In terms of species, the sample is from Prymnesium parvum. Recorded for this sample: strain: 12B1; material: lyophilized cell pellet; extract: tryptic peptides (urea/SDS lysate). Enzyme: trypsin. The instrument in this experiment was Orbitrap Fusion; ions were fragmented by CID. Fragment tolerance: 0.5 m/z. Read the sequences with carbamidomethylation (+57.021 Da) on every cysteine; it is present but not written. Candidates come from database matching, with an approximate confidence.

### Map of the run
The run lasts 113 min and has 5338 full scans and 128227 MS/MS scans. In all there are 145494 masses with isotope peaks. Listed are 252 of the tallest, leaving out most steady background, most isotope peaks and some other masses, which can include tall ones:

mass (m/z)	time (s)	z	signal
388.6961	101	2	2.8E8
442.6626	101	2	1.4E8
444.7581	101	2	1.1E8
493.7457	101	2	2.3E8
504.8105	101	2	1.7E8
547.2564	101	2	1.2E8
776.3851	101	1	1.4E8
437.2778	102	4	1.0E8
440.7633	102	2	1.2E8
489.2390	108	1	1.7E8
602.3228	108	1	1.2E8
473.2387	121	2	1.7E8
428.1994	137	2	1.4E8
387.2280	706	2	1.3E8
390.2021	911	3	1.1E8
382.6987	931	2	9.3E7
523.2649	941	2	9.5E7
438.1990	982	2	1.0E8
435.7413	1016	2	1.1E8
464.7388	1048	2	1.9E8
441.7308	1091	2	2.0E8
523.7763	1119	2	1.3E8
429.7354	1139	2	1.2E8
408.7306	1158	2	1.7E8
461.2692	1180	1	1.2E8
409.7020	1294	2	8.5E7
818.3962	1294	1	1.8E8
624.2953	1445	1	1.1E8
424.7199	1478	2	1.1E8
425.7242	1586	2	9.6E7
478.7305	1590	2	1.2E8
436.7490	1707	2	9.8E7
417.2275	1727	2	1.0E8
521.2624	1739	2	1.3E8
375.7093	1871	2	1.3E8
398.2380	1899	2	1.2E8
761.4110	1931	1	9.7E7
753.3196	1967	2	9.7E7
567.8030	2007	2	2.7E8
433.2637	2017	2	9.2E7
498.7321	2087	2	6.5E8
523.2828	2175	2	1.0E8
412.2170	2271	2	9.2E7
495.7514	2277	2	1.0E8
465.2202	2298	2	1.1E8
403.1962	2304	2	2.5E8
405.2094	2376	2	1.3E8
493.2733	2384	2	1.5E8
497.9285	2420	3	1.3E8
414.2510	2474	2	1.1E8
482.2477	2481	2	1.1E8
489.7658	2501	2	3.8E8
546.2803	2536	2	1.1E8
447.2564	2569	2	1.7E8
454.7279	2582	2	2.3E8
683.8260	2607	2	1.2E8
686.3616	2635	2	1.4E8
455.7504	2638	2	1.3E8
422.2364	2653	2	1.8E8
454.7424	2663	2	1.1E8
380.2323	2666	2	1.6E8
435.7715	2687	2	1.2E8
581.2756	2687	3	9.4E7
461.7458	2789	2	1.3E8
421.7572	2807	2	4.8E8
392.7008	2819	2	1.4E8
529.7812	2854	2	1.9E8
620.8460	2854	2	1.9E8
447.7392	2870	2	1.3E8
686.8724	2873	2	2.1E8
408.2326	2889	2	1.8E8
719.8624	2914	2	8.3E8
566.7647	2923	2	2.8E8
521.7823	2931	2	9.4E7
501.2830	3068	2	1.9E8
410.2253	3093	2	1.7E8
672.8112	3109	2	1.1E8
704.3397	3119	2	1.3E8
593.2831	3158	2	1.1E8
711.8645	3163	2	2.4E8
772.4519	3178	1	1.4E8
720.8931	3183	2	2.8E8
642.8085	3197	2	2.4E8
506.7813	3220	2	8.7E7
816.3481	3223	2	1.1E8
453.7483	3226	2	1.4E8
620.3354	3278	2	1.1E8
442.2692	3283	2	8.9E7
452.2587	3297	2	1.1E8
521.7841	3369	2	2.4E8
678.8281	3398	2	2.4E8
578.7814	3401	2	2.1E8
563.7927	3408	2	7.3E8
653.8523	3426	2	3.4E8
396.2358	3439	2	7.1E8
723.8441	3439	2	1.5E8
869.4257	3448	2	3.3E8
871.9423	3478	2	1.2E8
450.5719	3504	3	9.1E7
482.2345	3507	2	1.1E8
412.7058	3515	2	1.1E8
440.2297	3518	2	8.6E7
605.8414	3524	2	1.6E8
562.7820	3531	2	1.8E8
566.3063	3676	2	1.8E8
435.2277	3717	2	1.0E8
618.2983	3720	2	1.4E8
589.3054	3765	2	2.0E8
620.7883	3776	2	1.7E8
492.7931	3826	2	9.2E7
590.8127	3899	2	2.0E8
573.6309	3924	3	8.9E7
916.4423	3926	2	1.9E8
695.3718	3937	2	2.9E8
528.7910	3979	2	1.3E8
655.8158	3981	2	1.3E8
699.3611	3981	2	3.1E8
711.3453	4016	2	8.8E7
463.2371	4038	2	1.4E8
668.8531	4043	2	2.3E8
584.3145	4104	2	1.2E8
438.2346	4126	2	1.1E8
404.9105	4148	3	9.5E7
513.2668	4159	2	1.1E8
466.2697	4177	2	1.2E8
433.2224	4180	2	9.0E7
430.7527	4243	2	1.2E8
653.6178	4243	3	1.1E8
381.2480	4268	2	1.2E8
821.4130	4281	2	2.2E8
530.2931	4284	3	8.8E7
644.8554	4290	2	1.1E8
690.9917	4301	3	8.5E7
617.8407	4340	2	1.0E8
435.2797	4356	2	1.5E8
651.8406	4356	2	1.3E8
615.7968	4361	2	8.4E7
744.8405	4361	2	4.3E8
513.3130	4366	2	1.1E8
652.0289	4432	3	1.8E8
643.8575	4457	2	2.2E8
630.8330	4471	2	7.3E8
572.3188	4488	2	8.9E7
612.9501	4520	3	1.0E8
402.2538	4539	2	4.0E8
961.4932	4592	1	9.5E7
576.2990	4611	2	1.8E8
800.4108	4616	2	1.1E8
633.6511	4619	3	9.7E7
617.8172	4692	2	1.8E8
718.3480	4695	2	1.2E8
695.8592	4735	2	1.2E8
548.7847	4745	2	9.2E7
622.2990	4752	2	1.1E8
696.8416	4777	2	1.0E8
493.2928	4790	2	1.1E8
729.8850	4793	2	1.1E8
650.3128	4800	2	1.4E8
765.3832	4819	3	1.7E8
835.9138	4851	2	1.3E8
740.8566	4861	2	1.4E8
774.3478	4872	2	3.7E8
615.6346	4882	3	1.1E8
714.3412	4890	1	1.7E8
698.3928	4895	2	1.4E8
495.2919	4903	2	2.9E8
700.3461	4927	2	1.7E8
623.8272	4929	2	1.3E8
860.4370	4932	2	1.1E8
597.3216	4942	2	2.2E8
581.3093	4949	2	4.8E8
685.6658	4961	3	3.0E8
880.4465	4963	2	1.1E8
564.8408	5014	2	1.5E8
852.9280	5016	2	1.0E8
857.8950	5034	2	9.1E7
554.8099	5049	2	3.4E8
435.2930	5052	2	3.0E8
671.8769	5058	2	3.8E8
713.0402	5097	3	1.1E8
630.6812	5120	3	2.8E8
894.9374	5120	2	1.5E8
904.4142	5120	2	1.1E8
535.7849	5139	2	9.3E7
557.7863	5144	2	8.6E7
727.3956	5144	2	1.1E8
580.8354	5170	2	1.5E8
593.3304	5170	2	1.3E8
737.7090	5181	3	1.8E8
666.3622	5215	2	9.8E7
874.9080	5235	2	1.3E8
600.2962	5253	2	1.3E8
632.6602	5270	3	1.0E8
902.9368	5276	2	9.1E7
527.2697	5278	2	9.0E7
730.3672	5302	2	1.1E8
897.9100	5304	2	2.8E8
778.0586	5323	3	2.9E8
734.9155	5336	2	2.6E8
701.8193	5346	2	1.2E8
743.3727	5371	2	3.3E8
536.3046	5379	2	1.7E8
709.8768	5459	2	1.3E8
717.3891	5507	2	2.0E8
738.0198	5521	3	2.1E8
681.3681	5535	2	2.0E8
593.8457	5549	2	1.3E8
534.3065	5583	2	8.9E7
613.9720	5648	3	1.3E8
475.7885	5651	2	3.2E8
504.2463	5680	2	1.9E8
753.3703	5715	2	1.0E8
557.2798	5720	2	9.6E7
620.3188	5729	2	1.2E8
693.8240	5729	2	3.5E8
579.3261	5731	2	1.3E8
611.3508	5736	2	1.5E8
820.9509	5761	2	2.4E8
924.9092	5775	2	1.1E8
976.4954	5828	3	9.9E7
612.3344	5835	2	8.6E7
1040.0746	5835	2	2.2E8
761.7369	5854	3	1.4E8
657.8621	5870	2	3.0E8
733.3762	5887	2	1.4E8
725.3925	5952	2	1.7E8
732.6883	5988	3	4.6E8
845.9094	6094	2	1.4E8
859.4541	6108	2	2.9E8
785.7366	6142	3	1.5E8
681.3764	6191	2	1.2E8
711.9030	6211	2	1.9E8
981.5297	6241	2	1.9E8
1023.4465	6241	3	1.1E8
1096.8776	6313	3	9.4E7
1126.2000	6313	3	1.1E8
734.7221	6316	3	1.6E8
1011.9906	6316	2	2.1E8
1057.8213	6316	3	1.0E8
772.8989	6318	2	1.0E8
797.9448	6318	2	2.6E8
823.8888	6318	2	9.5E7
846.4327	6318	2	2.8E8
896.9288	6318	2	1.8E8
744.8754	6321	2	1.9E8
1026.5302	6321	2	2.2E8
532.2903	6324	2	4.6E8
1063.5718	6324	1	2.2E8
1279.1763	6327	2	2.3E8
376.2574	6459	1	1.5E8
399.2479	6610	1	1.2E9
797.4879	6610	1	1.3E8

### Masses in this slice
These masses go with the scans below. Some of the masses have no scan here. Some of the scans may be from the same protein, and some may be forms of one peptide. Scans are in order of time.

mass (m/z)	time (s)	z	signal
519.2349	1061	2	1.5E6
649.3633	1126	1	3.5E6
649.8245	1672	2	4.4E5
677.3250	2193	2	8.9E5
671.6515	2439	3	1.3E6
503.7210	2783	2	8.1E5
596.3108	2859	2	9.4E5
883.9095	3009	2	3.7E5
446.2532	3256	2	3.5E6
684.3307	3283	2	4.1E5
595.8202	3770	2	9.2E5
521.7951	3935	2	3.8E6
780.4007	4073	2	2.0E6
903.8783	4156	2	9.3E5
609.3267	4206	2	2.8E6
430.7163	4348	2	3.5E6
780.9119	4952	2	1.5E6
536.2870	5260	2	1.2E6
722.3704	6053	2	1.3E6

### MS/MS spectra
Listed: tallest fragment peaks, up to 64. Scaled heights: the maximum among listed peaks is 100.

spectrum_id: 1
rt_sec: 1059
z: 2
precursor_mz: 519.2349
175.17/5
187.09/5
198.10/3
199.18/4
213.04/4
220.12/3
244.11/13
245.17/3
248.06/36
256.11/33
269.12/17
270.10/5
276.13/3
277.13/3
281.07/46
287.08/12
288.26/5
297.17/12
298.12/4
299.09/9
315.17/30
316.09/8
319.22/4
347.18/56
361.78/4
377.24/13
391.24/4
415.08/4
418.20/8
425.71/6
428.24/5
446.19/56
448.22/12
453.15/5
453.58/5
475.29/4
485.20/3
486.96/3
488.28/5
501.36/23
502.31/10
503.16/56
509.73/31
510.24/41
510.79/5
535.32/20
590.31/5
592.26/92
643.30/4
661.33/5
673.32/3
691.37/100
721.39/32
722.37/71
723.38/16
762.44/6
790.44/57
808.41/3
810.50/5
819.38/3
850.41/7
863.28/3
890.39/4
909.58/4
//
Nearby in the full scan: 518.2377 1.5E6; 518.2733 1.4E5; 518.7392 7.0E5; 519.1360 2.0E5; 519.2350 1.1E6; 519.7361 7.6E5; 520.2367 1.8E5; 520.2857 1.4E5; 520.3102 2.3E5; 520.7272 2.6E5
Assignments:
- y1, 175.17
- a2, 220.12
- b2, 248.06
- a3, 319.22
- b3, 347.18
- y3, 377.24
- a4, 418.20
- b4-18, 428.24
- b4, 446.19
- y4, 448.22
- a5, 475.29
- b5-18, 485.20
- b5, 503.16
- prec-18^2+, 510.24
- y5, 535.32
- b6, 590.31
- y6, 592.26
- b7-18, 643.30
- b7, 661.33
- y7-18, 673.32
- y7, 691.37
- y8, 790.44
- b9, 863.28
Candidates, best first:
1. SCVVGSASDR (99%)
From: DUF4149 domain-containing protein (AB1Y20_004435, A0AB34J095)

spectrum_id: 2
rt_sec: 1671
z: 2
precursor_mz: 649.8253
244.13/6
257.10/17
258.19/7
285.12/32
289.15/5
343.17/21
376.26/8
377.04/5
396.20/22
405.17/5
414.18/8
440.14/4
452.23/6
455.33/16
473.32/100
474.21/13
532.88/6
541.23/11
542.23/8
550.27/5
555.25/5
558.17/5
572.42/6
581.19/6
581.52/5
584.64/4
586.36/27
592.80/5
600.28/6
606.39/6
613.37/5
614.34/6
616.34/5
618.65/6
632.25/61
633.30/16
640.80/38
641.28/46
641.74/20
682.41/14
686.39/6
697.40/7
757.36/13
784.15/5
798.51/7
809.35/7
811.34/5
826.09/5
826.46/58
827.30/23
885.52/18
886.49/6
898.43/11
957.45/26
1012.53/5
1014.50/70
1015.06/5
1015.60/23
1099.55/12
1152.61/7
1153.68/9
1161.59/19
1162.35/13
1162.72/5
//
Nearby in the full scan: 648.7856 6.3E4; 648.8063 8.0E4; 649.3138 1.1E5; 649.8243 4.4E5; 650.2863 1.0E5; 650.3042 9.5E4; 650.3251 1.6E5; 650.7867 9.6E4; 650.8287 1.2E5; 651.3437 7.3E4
Assignments:
- a2, 257.10
- b2, 285.12
- y4, 376.26
- b3-18, 396.20
- b3, 414.18
- y5-18, 455.33
- y5, 473.32
- y5 isotope, 474.21
- b10^2+, 541.23
- b4, 542.23
- y6-17, 555.25
- b5, 613.37
- prec-18^2+, 641.28
- y7, 686.39
- y8, 757.36
- b7-17, 809.35
- b7, 826.46
- b7 isotope, 827.30
- y9, 885.52
- y9 isotope, 886.49
- y10, 1014.50
- b11, 1152.61
- y11, 1161.59
Candidates, best first:
1. HFEQANVPGTAK (99%)
From: Myosin motor domain-containing protein (AB1Y20_015654, A0AB34JYI2)

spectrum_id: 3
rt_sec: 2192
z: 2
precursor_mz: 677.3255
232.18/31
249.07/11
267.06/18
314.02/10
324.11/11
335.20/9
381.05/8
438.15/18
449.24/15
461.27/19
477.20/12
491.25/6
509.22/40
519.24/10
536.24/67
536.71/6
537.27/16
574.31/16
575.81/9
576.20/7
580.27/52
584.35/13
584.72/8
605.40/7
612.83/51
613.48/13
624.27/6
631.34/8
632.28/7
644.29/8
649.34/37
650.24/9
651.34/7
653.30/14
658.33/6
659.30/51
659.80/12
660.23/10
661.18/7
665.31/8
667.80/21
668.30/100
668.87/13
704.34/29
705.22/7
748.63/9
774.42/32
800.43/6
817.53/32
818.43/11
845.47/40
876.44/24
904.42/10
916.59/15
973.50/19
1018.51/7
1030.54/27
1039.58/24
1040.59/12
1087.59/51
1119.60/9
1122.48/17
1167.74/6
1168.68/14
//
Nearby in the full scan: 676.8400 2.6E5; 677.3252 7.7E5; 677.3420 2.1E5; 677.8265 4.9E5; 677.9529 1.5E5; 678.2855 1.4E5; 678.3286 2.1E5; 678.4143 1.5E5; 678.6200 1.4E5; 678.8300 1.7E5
Assignments:
- y2, 232.18
- b2-18, 249.07
- b2, 267.06
- b3, 324.11
- b4, 381.05
- b5, 438.15
- y4, 461.27
- b6-18, 491.25
- b6, 509.22
- y5, 574.31
- b7, 580.27
- y13^2+, 612.83
- y6-17, 658.33
- prec-18^2+, 668.30
- y7, 774.42
- y8, 845.47
- y9, 916.59
- y10, 973.50
- y11, 1030.54
- y12, 1087.59
- b12, 1122.48
Candidates, best first:
1. [+42.0106]-SHGGGAAVTLNDGR (99%)
From: NADP-dependent oxidoreductase domain-containing protein (AB1Y20_017853, A0AB34JMG1)

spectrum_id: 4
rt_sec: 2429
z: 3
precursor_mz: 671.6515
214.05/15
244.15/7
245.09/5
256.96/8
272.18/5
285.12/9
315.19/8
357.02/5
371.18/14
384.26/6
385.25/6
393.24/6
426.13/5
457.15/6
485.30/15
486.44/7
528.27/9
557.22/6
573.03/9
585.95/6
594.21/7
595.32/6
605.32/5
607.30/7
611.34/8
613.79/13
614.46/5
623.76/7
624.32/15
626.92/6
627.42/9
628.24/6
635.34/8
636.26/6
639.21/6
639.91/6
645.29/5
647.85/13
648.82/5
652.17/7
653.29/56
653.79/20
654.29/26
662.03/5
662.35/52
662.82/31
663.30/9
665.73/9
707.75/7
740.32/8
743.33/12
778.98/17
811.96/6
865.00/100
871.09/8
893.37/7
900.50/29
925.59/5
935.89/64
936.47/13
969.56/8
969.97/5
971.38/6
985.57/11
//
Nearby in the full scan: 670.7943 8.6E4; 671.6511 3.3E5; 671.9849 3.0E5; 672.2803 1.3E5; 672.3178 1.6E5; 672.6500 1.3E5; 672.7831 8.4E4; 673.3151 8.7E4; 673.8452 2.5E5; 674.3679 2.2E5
Assignments:
- b3, 214.05
- b4, 285.12
- b6, 457.15
- y8^2+, 485.30
- b7 or y4-17, 528.27
- y19^3+, 624.32
- prec-18^3+, 665.73
- y14^2+, 743.33
- y15^2+, 778.98
- y17^2+, 865.00
- y18^2+, 900.50
- y19^2+, 935.89
- y8, 969.56
- y20^2+, 971.38
Candidates, best first:
1. AAAAGDAAASDATPPDDEIKR (90%)
From: Endoplasmic reticulum transmembrane protein (AB1Y20_020996, A0AB34JIE7)

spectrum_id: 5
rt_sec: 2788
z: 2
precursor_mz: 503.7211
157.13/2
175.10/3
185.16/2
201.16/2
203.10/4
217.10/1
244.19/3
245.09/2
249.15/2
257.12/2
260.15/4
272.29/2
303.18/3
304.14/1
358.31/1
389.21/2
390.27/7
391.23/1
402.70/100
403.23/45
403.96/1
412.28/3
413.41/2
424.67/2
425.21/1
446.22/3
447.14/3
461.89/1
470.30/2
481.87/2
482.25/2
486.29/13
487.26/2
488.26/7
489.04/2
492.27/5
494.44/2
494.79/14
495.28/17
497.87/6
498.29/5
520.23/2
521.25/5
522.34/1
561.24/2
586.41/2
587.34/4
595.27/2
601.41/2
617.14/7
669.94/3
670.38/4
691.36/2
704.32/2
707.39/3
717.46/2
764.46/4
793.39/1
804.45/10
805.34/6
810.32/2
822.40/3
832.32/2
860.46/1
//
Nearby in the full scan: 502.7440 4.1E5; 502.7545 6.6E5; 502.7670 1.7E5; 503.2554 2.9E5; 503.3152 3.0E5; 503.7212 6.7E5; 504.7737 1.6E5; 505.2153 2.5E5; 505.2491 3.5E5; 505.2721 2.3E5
Assignments:
- b2, 203.10
- y2, 303.18
- y3, 390.27
- y3 isotope, 391.23
- y6^2+, 402.70
- b4, 486.29
- b4 isotope, 487.26
- prec-18^2+, 494.79
- y4, 521.25
- y4 isotope, 522.34
- b5, 617.14
- y5, 707.39
- y6, 804.45
- y6 isotope, 805.34
Candidates, best first:
1. SDPWMSQR (99%)
From: Uncharacterized protein (AB1Y20_003133, A0AB34JB65)

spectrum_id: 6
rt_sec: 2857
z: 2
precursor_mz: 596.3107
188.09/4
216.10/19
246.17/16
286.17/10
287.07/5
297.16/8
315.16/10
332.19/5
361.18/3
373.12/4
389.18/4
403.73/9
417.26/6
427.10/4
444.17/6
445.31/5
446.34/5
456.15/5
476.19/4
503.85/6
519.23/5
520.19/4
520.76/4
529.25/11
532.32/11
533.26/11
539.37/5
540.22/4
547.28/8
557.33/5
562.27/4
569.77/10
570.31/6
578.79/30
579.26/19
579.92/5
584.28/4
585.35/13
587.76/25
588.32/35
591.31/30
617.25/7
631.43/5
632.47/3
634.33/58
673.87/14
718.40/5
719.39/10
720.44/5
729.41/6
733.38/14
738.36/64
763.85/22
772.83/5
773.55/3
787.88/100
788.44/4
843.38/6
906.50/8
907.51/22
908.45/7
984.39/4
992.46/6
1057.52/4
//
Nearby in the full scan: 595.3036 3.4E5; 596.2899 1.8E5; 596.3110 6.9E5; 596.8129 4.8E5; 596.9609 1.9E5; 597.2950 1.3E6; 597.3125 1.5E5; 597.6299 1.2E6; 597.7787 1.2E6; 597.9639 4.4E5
Assignments:
- b3, 286.17
- y3-17, 315.16
- y3, 332.19
- b4, 373.12
- a5, 446.34
- b5-18, 456.15
- y5, 532.32
- a6, 533.26
- y6, 631.43
- y7, 718.40
- a8, 719.39
- b8-18, 729.41
- y9, 906.50
Candidates, best first:
1. DAVSTSVSLQGK (90%)
From: C2 domain-containing protein (AB1Y20_001350, A0AB34KB62)

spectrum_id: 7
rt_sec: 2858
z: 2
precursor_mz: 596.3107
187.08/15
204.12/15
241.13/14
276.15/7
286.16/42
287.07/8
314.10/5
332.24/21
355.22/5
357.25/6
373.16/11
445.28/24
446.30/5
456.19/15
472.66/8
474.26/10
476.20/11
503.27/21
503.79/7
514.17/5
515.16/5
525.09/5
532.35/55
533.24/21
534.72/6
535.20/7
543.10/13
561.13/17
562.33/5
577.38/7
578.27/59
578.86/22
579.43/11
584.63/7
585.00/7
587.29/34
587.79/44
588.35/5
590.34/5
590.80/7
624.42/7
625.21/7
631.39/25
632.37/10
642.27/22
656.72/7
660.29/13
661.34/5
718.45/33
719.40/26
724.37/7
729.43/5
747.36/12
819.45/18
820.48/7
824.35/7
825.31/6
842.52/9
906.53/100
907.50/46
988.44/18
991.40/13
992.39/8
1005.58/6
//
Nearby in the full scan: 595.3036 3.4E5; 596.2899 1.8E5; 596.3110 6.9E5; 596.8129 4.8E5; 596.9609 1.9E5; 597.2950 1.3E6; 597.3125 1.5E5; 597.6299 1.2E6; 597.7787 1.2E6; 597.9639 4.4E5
Same precursor as scan 6 and at about the same time. Shared peaks include that scan's b3, b4, y3, y5, y6, y7 and y9.
Assignments:
- b2, 187.08
- y2, 204.12
- b3, 286.16
- y3-18, 314.10
- y3, 332.24
- b4-18, 355.22
- b4, 373.16
- y4, 445.28
- b5-18, 456.19
- b5, 474.26
- y10^2+, 503.27
- y5, 532.35
- y5 isotope, 533.24
- b6, 561.13
- b6 isotope, 562.33
- prec-18^2+, 587.79
- y6, 631.39
- y6 isotope, 632.37
- b7-18, 642.27
- b7, 660.29
- b7 isotope, 661.34
- y7, 718.45
- b8-18, 729.43
- b8, 747.36
- y8, 819.45
- y8 isotope, 820.48
- b9-18, 842.52
- y9, 906.53
- y9 isotope, 907.50
- b10, 988.44
- y10, 1005.58
Candidates, best first:
1. DAVSTSVSLQGK (99%)
From: C2 domain-containing protein (AB1Y20_001350, A0AB34KB62)

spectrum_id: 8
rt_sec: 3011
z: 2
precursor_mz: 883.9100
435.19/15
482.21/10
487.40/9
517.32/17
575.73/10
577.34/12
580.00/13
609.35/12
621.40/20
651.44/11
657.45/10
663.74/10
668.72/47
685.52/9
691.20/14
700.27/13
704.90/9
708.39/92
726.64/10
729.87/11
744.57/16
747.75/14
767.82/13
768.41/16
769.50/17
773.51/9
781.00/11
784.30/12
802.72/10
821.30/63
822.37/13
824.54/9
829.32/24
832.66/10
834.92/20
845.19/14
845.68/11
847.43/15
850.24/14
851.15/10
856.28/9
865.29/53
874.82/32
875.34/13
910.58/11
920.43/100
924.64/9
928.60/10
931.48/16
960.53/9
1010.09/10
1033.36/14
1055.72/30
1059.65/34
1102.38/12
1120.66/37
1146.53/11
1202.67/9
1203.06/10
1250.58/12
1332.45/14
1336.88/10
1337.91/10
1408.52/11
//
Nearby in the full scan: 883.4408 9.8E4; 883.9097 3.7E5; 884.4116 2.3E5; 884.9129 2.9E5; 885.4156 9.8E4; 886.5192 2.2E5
Assignments:
- y5, 435.19
- y11^2+, 517.32
- y7, 621.40
- y14^2+, 704.90
- y8, 708.39
- y9, 821.30
- y9 isotope, 822.37
- b8-18, 829.32
- b8, 847.43
- prec-18^2+, 874.82
- y10, 920.43
- b10, 1059.65
- y12, 1120.66
- b11, 1146.53
- b13, 1332.45
- y14, 1408.52
Candidates, best first:
1. VDGSCQSIVISGESGSGK (90%)
From: Myosin motor domain-containing protein (AB1Y20_015654, A0AB34JYI2)

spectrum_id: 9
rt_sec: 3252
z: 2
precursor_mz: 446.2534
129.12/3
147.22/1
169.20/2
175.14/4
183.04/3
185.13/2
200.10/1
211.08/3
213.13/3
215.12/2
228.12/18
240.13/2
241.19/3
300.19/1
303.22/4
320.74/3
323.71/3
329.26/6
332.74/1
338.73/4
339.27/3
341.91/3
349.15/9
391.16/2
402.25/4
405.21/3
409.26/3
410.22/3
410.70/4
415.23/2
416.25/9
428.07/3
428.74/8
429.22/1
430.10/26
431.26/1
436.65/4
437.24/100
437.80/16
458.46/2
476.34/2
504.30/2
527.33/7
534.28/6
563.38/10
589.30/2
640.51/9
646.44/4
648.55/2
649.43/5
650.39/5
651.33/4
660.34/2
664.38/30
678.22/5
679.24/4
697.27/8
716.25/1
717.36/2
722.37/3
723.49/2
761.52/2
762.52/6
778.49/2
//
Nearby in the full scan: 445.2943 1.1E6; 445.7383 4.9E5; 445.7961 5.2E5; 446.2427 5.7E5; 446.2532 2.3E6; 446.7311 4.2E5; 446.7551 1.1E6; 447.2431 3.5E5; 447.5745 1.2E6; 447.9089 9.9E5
Assignments:
- y1, 175.14
- b2-17, 211.08
- b2, 228.12
- y2, 303.22
- b3, 329.26
- y3, 416.25
- prec-18^2+, 437.24
- y4, 563.38
- y5-18, 646.44
- y5, 664.38
- b6, 717.36
Candidates, best first:
1. LNTFLQR (99%)
From: Glycylpeptide N-tetradecanoyltransferase (AB1Y20_011640, A0AB34IHR2)

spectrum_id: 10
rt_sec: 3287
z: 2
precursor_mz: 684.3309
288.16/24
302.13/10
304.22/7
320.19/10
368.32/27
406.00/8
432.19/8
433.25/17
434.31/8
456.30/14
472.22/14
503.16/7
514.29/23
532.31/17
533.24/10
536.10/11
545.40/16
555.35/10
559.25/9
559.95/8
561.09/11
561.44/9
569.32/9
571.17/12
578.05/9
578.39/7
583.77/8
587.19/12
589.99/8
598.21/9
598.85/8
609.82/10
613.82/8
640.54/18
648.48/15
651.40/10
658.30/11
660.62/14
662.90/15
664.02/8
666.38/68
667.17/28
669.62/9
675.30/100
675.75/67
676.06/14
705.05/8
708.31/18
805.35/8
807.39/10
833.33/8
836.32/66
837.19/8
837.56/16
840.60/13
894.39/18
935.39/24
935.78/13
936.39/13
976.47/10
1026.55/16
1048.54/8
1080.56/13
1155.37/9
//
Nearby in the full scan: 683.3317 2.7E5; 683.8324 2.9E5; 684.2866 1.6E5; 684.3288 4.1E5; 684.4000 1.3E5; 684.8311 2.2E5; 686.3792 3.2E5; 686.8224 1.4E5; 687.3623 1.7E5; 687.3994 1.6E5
Assignments:
- b3-18, 302.13
- y2, 304.22
- b3, 320.19
- y3, 432.19
- b4, 433.25
- b5-18, 514.29
- b5, 532.31
- prec-18^2+, 675.30
- y5, 708.31
- b7, 807.39
- y6, 836.32
- y6 isotope, 837.19
- y7, 935.39
- y8, 1048.54
Candidates, best first:
1. ATFLVQM[+15.9949]EQER (99%)
From: Uncharacterized protein (AB1Y20_014618, A0AB34IEV4)

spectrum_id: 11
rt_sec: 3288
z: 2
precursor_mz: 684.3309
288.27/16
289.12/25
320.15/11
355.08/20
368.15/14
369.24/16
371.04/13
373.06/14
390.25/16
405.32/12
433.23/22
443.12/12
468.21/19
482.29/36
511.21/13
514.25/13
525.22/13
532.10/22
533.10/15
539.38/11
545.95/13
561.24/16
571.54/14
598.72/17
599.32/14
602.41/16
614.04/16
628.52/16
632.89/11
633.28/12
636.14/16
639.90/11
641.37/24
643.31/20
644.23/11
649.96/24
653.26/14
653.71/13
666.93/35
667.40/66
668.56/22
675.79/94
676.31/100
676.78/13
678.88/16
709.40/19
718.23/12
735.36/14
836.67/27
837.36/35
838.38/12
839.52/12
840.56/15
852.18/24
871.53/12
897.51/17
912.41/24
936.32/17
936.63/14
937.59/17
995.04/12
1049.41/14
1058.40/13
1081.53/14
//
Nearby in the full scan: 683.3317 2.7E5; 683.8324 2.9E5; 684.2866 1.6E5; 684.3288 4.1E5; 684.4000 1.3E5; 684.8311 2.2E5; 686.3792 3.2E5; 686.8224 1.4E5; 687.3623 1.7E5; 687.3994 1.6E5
The same precursor as scan 10 and at about the same time. Shared peaks include scan 10's b3, b4 and b5.
Assignments:
- b3, 320.15
- a4, 405.32
- b4, 433.23
- y7^2+, 468.21
- b5-18, 514.25
- b5, 532.10
- y4, 561.24
- b6-17, 643.31
- prec-18^2+, 675.79
- prec-17^2+, 676.31
- b8, 936.32
Candidates, best first:
1. ATFLVQM[+15.9949]EQER (99%)
From: Uncharacterized protein (AB1Y20_014618, A0AB34IEV4)

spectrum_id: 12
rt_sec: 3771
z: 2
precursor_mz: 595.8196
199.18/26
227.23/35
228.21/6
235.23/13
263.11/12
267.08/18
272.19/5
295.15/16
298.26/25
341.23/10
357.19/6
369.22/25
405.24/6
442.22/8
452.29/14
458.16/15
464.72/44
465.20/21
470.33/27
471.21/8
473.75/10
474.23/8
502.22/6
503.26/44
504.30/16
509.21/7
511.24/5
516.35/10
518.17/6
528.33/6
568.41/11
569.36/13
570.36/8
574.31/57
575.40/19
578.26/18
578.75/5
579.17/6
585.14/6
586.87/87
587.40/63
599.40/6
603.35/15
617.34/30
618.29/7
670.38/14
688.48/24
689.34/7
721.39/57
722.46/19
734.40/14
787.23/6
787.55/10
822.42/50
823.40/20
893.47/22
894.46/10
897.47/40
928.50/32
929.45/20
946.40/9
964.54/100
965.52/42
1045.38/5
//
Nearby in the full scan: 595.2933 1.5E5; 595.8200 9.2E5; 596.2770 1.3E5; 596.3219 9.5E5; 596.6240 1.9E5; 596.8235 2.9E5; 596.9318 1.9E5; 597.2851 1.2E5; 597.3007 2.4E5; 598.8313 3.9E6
Assignments:
- a2, 199.18
- b2, 227.23
- b3, 298.26
- a4, 341.23
- b4, 369.22
- b5-18, 452.29
- b5, 470.33
- b5 isotope, 471.21
- y5, 503.26
- y5 isotope, 504.30
- y6, 574.31
- y6 isotope, 575.40
- prec-18^2+, 586.87
- b6-18, 599.40
- b6, 617.34
- b6 isotope, 618.29
- b7-18, 670.38
- b7, 688.48
- b7 isotope, 689.34
- y7, 721.39
- y7 isotope, 722.46
- y8, 822.42
- y8 isotope, 823.40
- y9, 893.47
- y9 isotope, 894.46
- y10, 964.54
- y10 isotope, 965.52
Candidates, best first:
1. LIAATFAPDGSK (99%)
From: Uncharacterized protein (AB1Y20_003133, A0AB34JB65)

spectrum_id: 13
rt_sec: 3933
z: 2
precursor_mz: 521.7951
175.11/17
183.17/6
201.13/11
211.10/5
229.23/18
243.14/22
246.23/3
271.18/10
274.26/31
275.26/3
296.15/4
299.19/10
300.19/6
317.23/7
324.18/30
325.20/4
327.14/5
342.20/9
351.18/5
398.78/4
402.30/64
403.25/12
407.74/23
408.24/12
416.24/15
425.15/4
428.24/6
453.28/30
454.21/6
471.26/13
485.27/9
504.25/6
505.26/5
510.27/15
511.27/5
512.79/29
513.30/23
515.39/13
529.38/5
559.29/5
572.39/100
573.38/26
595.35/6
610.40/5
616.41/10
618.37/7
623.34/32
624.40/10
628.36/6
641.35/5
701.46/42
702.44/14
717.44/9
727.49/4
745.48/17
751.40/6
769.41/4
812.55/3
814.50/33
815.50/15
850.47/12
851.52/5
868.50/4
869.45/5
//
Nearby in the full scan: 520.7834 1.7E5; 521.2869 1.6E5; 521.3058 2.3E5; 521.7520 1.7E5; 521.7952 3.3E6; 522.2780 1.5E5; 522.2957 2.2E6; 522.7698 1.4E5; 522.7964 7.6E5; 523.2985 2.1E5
Assignments:
- y1, 175.11
- a2, 201.13
- b2-18, 211.10
- b2, 229.23
- y2, 274.26
- b3-18, 324.18
- b3, 342.20
- y3, 402.30
- y3 isotope, 403.25
- y7^2+, 407.74
- b4-18, 453.28
- b4-18 isotope, 454.21
- b4, 471.26
- b5-18, 510.27
- b5-18 isotope, 511.27
- prec-18^2+, 512.79
- y4, 515.39
- y5, 572.39
- y5 isotope, 573.38
- b6-18, 623.34
- b6-18 isotope, 624.40
- b6, 641.35
- y6, 701.46
- y6 isotope, 702.44
- b7-18, 751.40
- b7, 769.41
- y7, 814.50
- y7 isotope, 815.50
- b8-18, 850.47
- b8, 868.50
Candidates, best first:
1. EVLEGLQVR (99%)
From: Glycylpeptide N-tetradecanoyltransferase (AB1Y20_011640, A0AB34IHR2)

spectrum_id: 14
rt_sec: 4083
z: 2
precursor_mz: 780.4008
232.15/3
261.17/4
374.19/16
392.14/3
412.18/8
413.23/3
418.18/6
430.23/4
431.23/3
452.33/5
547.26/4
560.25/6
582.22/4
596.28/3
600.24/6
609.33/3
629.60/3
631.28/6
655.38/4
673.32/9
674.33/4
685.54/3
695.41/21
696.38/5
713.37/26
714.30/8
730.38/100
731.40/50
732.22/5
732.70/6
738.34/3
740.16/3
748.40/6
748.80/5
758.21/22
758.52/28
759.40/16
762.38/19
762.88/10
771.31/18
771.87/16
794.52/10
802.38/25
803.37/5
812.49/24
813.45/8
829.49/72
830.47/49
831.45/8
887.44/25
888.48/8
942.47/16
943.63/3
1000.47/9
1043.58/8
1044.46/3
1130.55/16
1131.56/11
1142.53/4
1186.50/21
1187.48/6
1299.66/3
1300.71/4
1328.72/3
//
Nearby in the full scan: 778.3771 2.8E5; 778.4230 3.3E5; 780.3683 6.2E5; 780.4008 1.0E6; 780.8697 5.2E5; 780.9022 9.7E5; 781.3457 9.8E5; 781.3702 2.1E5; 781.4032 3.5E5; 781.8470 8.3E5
Assignments:
- b5-18, 412.18
- b5, 430.23
- y4, 431.23
- b7-18, 600.24
- b8-18 or y7-17, 713.37
- y7, 730.38
- prec-18^2+, 771.31
- b9-18, 812.49
- y8, 829.49
- y9, 942.47
- y9 isotope, 943.63
- y10, 1043.58
- y10 isotope, 1044.46
- y11, 1130.55
- y11 isotope, 1131.56
- y13-17, 1299.66
Candidates, best first:
1. SGVSVSTIVPDSNAAR (90%)
From: PDZ domain-containing protein (AB1Y20_011734, A0AB34IK91)

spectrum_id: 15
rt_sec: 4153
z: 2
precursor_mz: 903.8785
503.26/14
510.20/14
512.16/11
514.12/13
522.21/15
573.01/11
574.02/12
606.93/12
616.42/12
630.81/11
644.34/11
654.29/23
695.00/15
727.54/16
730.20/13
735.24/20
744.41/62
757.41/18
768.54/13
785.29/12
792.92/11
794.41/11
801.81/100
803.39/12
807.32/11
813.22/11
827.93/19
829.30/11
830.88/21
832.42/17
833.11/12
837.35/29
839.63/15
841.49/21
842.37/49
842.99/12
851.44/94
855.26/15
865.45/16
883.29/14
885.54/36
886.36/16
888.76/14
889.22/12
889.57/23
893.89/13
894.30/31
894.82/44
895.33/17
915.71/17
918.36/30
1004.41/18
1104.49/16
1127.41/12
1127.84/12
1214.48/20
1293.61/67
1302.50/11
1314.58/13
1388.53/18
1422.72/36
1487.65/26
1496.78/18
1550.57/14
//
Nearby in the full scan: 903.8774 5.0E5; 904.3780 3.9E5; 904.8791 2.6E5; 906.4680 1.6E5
Assignments:
- b5, 514.12
- a7, 644.34
- b7-18, 654.29
- b13^2+, 695.00
- b14^2+, 744.41
- b8-18, 785.29
- b15^2+, 801.81
- b8, 803.39
- y7, 832.42
- b16^2+, 851.44
- y8, 889.57
- prec-18^2+, 894.82
- b9, 918.36
- y9, 1004.41
- b11, 1104.49
- y12, 1293.61
- b13, 1388.53
- y13, 1422.72
- b14, 1487.65
- y14, 1550.57
Candidates, best first:
1. AGQQEGTMDGEHFVDVS (99%)
From: N-acetyltransferase domain-containing protein (AB1Y20_011064, A0AB34INI8)

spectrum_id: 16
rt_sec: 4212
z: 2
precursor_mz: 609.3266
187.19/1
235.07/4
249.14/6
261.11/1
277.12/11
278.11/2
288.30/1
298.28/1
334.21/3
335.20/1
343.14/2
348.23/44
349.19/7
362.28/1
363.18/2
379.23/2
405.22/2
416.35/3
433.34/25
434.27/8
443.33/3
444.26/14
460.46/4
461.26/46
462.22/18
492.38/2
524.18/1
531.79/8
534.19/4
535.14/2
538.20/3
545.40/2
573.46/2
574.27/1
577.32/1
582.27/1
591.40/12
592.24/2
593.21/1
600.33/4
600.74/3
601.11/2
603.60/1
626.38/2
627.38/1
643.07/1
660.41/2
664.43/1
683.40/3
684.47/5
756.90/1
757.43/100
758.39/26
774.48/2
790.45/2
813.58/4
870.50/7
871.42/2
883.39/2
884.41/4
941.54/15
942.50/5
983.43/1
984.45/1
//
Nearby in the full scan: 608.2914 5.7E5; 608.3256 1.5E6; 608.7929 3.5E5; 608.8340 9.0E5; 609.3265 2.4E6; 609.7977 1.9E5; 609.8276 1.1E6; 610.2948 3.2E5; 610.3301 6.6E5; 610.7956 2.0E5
Assignments:
- a2, 249.14
- b2, 277.12
- b3, 348.23
- y7^2+, 379.23
- a4, 433.34
- b4-18, 443.33
- y4, 444.26
- b4, 461.26
- b4 isotope, 462.22
- y5, 545.40
- prec-18^2+, 600.33
- y7, 757.43
- y7 isotope, 758.39
- y8, 870.50
- y9, 941.54
- b9, 942.50
Candidates, best first:
1. LYALPDTPATR (99%)
From: Glycylpeptide N-tetradecanoyltransferase (AB1Y20_011640, A0AB34IHR2)

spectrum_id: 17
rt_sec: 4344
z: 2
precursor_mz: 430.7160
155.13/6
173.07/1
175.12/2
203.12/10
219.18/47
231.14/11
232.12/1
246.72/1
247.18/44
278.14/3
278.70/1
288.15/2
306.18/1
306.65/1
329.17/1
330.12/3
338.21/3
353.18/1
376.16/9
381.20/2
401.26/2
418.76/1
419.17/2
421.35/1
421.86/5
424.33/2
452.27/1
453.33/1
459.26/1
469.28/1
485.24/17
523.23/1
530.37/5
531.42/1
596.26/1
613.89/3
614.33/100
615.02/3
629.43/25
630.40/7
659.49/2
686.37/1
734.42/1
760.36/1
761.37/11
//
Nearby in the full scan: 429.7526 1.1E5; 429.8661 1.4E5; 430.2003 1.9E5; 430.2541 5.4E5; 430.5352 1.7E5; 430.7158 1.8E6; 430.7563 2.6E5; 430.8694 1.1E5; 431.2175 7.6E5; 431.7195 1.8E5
Assignments: -
Candidates, best first: unidentified

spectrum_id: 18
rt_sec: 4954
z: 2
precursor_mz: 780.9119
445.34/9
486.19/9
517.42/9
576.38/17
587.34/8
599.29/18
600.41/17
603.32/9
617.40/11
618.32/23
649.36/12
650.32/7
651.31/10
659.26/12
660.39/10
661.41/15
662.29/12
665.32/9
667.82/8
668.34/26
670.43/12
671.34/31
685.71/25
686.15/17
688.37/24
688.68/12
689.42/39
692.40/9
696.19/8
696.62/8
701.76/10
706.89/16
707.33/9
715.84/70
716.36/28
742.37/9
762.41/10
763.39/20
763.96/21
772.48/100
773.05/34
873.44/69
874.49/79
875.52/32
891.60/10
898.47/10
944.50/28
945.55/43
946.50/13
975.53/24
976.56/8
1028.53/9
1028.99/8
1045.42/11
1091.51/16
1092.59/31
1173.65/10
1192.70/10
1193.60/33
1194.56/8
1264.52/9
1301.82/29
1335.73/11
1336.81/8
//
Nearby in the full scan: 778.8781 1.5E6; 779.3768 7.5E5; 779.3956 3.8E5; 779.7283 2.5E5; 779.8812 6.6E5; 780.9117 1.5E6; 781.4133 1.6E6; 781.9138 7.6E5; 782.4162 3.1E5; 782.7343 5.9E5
Against scan 12, the neutral mass is about 370.18 Da heavier. Shared peaks include that scan's b6 and b7. Shifted by that mass: that scan's y5 to 873.44 (y8 here), y6 to 944.50 (y9 here), y7 to 1091.51 (y10 here), y8 to 1192.70 (y11 here).
Assignments:
- y4, 517.42
- y5-17, 587.34
- b6-18, 599.29
- b6, 617.40
- y6, 661.41
- y13^2+, 667.82
- b7-18, 670.43
- b7, 688.37
- y8, 873.44
- y9, 944.50
- y10, 1091.51
- y11, 1192.70
Candidates, best first:
1. LIAATFAPDGSKQEL (99%)
From: Uncharacterized protein (AB1Y20_003133, A0AB34JB65)

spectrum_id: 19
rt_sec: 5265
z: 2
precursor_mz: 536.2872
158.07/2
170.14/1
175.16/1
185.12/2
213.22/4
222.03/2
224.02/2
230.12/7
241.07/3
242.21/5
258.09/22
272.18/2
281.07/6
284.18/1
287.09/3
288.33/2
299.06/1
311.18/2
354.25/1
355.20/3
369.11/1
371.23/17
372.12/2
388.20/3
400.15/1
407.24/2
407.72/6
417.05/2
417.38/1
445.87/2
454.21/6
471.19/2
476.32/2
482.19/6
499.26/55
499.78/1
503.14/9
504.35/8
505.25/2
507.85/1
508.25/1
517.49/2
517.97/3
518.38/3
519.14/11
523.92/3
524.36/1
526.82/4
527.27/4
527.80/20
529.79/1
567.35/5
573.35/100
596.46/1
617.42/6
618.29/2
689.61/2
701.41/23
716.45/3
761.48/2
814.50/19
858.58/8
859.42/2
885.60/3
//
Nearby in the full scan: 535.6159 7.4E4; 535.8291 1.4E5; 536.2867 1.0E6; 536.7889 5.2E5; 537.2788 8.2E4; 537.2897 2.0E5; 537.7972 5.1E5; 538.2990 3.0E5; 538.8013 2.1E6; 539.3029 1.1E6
Assignments:
- a2, 230.12
- b2, 258.09
- b3, 371.23
- b3 isotope, 372.12
- y7^2+, 407.72
- y4, 476.32
- b4-17, 482.19
- b4, 499.26
- prec-18^2+, 527.27
- y5, 573.35
- y6, 701.41
- y7, 814.50
- y8, 885.60
Candidates, best first:
1. WALQPPGFR (99%)
From: Glycylpeptide N-tetradecanoyltransferase (AB1Y20_011640, A0AB34IHR2)

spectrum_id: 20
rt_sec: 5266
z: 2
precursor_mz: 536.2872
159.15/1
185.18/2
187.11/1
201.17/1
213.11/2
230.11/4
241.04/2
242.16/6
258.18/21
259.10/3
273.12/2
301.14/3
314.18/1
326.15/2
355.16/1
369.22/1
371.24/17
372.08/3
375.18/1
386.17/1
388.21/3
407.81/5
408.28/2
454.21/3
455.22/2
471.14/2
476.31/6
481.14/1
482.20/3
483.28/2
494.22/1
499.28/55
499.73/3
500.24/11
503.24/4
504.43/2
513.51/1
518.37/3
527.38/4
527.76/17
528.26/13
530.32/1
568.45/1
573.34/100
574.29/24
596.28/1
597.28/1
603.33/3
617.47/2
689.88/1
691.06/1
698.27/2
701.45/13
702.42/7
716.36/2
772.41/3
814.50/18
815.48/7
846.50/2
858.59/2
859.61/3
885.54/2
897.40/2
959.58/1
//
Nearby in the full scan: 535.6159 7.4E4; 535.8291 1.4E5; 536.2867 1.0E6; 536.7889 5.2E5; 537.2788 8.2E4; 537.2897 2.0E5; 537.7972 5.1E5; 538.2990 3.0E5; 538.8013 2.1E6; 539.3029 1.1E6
The same precursor as scan 19 and at about the same time. Recurring here: that scan's b2, b3, b4, y4, y5, y6, y7 and y7^2+.
Assignments:
- a2, 230.11
- b2, 258.18
- b3, 371.24
- b3 isotope, 372.08
- y7^2+, 407.81
- y4, 476.31
- b4-17, 482.20
- b4, 499.28
- prec-18^2+, 527.38
- prec-17^2+, 528.26
- y5, 573.34
- y5 isotope, 574.29
- y6, 701.45
- y6 isotope, 702.42
- y7, 814.50
- y7 isotope, 815.48
Candidates, best first:
1. WALQPPGFR (99%)
From: Glycylpeptide N-tetradecanoyltransferase (AB1Y20_011640, A0AB34IHR2)

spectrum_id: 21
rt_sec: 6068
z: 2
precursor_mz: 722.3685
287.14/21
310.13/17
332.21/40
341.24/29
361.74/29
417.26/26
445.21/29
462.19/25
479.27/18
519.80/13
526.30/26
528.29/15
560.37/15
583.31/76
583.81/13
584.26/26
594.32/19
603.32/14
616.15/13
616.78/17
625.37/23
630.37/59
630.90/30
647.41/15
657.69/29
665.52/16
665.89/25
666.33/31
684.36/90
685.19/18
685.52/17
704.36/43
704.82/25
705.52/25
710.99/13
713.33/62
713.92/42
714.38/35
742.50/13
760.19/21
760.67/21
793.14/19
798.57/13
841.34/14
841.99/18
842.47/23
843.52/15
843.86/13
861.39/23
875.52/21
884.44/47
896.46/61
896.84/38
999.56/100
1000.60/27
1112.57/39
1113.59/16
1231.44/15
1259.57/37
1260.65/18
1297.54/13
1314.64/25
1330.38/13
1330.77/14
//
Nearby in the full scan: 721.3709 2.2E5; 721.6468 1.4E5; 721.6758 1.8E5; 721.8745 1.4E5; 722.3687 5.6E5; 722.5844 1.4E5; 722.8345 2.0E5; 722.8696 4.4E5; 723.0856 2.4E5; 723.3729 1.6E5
Assignments:
- y2, 310.13
- b3, 332.21
- a4, 417.26
- b4, 445.21
- y4, 526.30
- b5, 560.37
- y5, 583.31
- y11^2+, 630.37
- b6, 647.41
- y12^2+, 665.89
- y6, 684.36
- y6 isotope, 685.19
- prec-18^2+, 713.33
- b7-18, 742.50
- b8, 861.39
- y8, 884.44
- y9, 999.56
- y9 isotope, 1000.60
- y10, 1112.57
- y10 isotope, 1113.59
- y11, 1259.57
- y11 isotope, 1260.65
- b12, 1297.54
- y12, 1330.77
Candidates, best first:
1. LAFLDSLTGSEYK (99%)
From: Myosin motor domain-containing protein (AB1Y20_015654, A0AB34JYI2)

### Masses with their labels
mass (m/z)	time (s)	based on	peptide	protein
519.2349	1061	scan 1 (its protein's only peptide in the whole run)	SCVVGSASDR	DUF4149 domain-containing protein (A0AB34J095) (rests on one peptide)
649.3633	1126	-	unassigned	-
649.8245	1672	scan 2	HFEQANVPGTAK	Myosin motor domain-containing protein (A0AB34JYI2)
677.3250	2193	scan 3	[+42.0106]-SHGGGAAVTLNDGR	NADP-dependent oxidoreductase domain-containing protein (A0AB34JMG1)
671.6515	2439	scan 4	AAAAGDAAASDATPPDDEIKR	Endoplasmic reticulum transmembrane protein (A0AB34JIE7)
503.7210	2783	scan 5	SDPWMSQR	Uncharacterized protein (A0AB34JB65)
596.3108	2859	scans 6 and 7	DAVSTSVSLQGK	C2 domain-containing protein (A0AB34KB62)
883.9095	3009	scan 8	VDGSCQSIVISGESGSGK	Myosin motor domain-containing protein (A0AB34JYI2)
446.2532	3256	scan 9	LNTFLQR	Glycylpeptide N-tetradecanoyltransferase (A0AB34IHR2)
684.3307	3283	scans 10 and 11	ATFLVQM[+15.9949]EQER	Uncharacterized protein (A0AB34IEV4)
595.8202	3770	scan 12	LIAATFAPDGSK	Uncharacterized protein (A0AB34JB65)
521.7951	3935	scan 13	EVLEGLQVR	Glycylpeptide N-tetradecanoyltransferase (A0AB34IHR2)
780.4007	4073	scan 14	SGVSVSTIVPDSNAAR	PDZ domain-containing protein (A0AB34IK91)
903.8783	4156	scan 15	AGQQEGTMDGEHFVDVS	N-acetyltransferase domain-containing protein (A0AB34INI8)
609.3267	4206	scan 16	LYALPDTPATR	Glycylpeptide N-tetradecanoyltransferase (A0AB34IHR2)
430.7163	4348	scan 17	unassigned	-
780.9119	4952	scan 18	LIAATFAPDGSKQEL	Uncharacterized protein (A0AB34JB65)
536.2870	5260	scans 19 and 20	WALQPPGFR	Glycylpeptide N-tetradecanoyltransferase (A0AB34IHR2)
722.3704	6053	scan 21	LAFLDSLTGSEYK	Myosin motor domain-containing protein (A0AB34JYI2)

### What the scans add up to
- Scans 2, 8 and 21: 3 peptides of Myosin motor domain-containing protein (AB1Y20_015654, A0AB34JYI2). These scans cover residues 151-168, 760-772 and 1123-1134 of its 1302 residues.
- Scans 5, 12 and 18: 3 peptides of Uncharacterized protein (AB1Y20_003133, A0AB34JB65). These scans cover residues 75-82 and 88-102 of its 102 residues.
- Scans 9, 13, 16, 19 and 20: 4 peptides of Glycylpeptide N-tetradecanoyltransferase (AB1Y20_011640, A0AB34IHR2). These scans cover residues 16-24, 128-136, 310-320 and 337-343 of its 481 residues.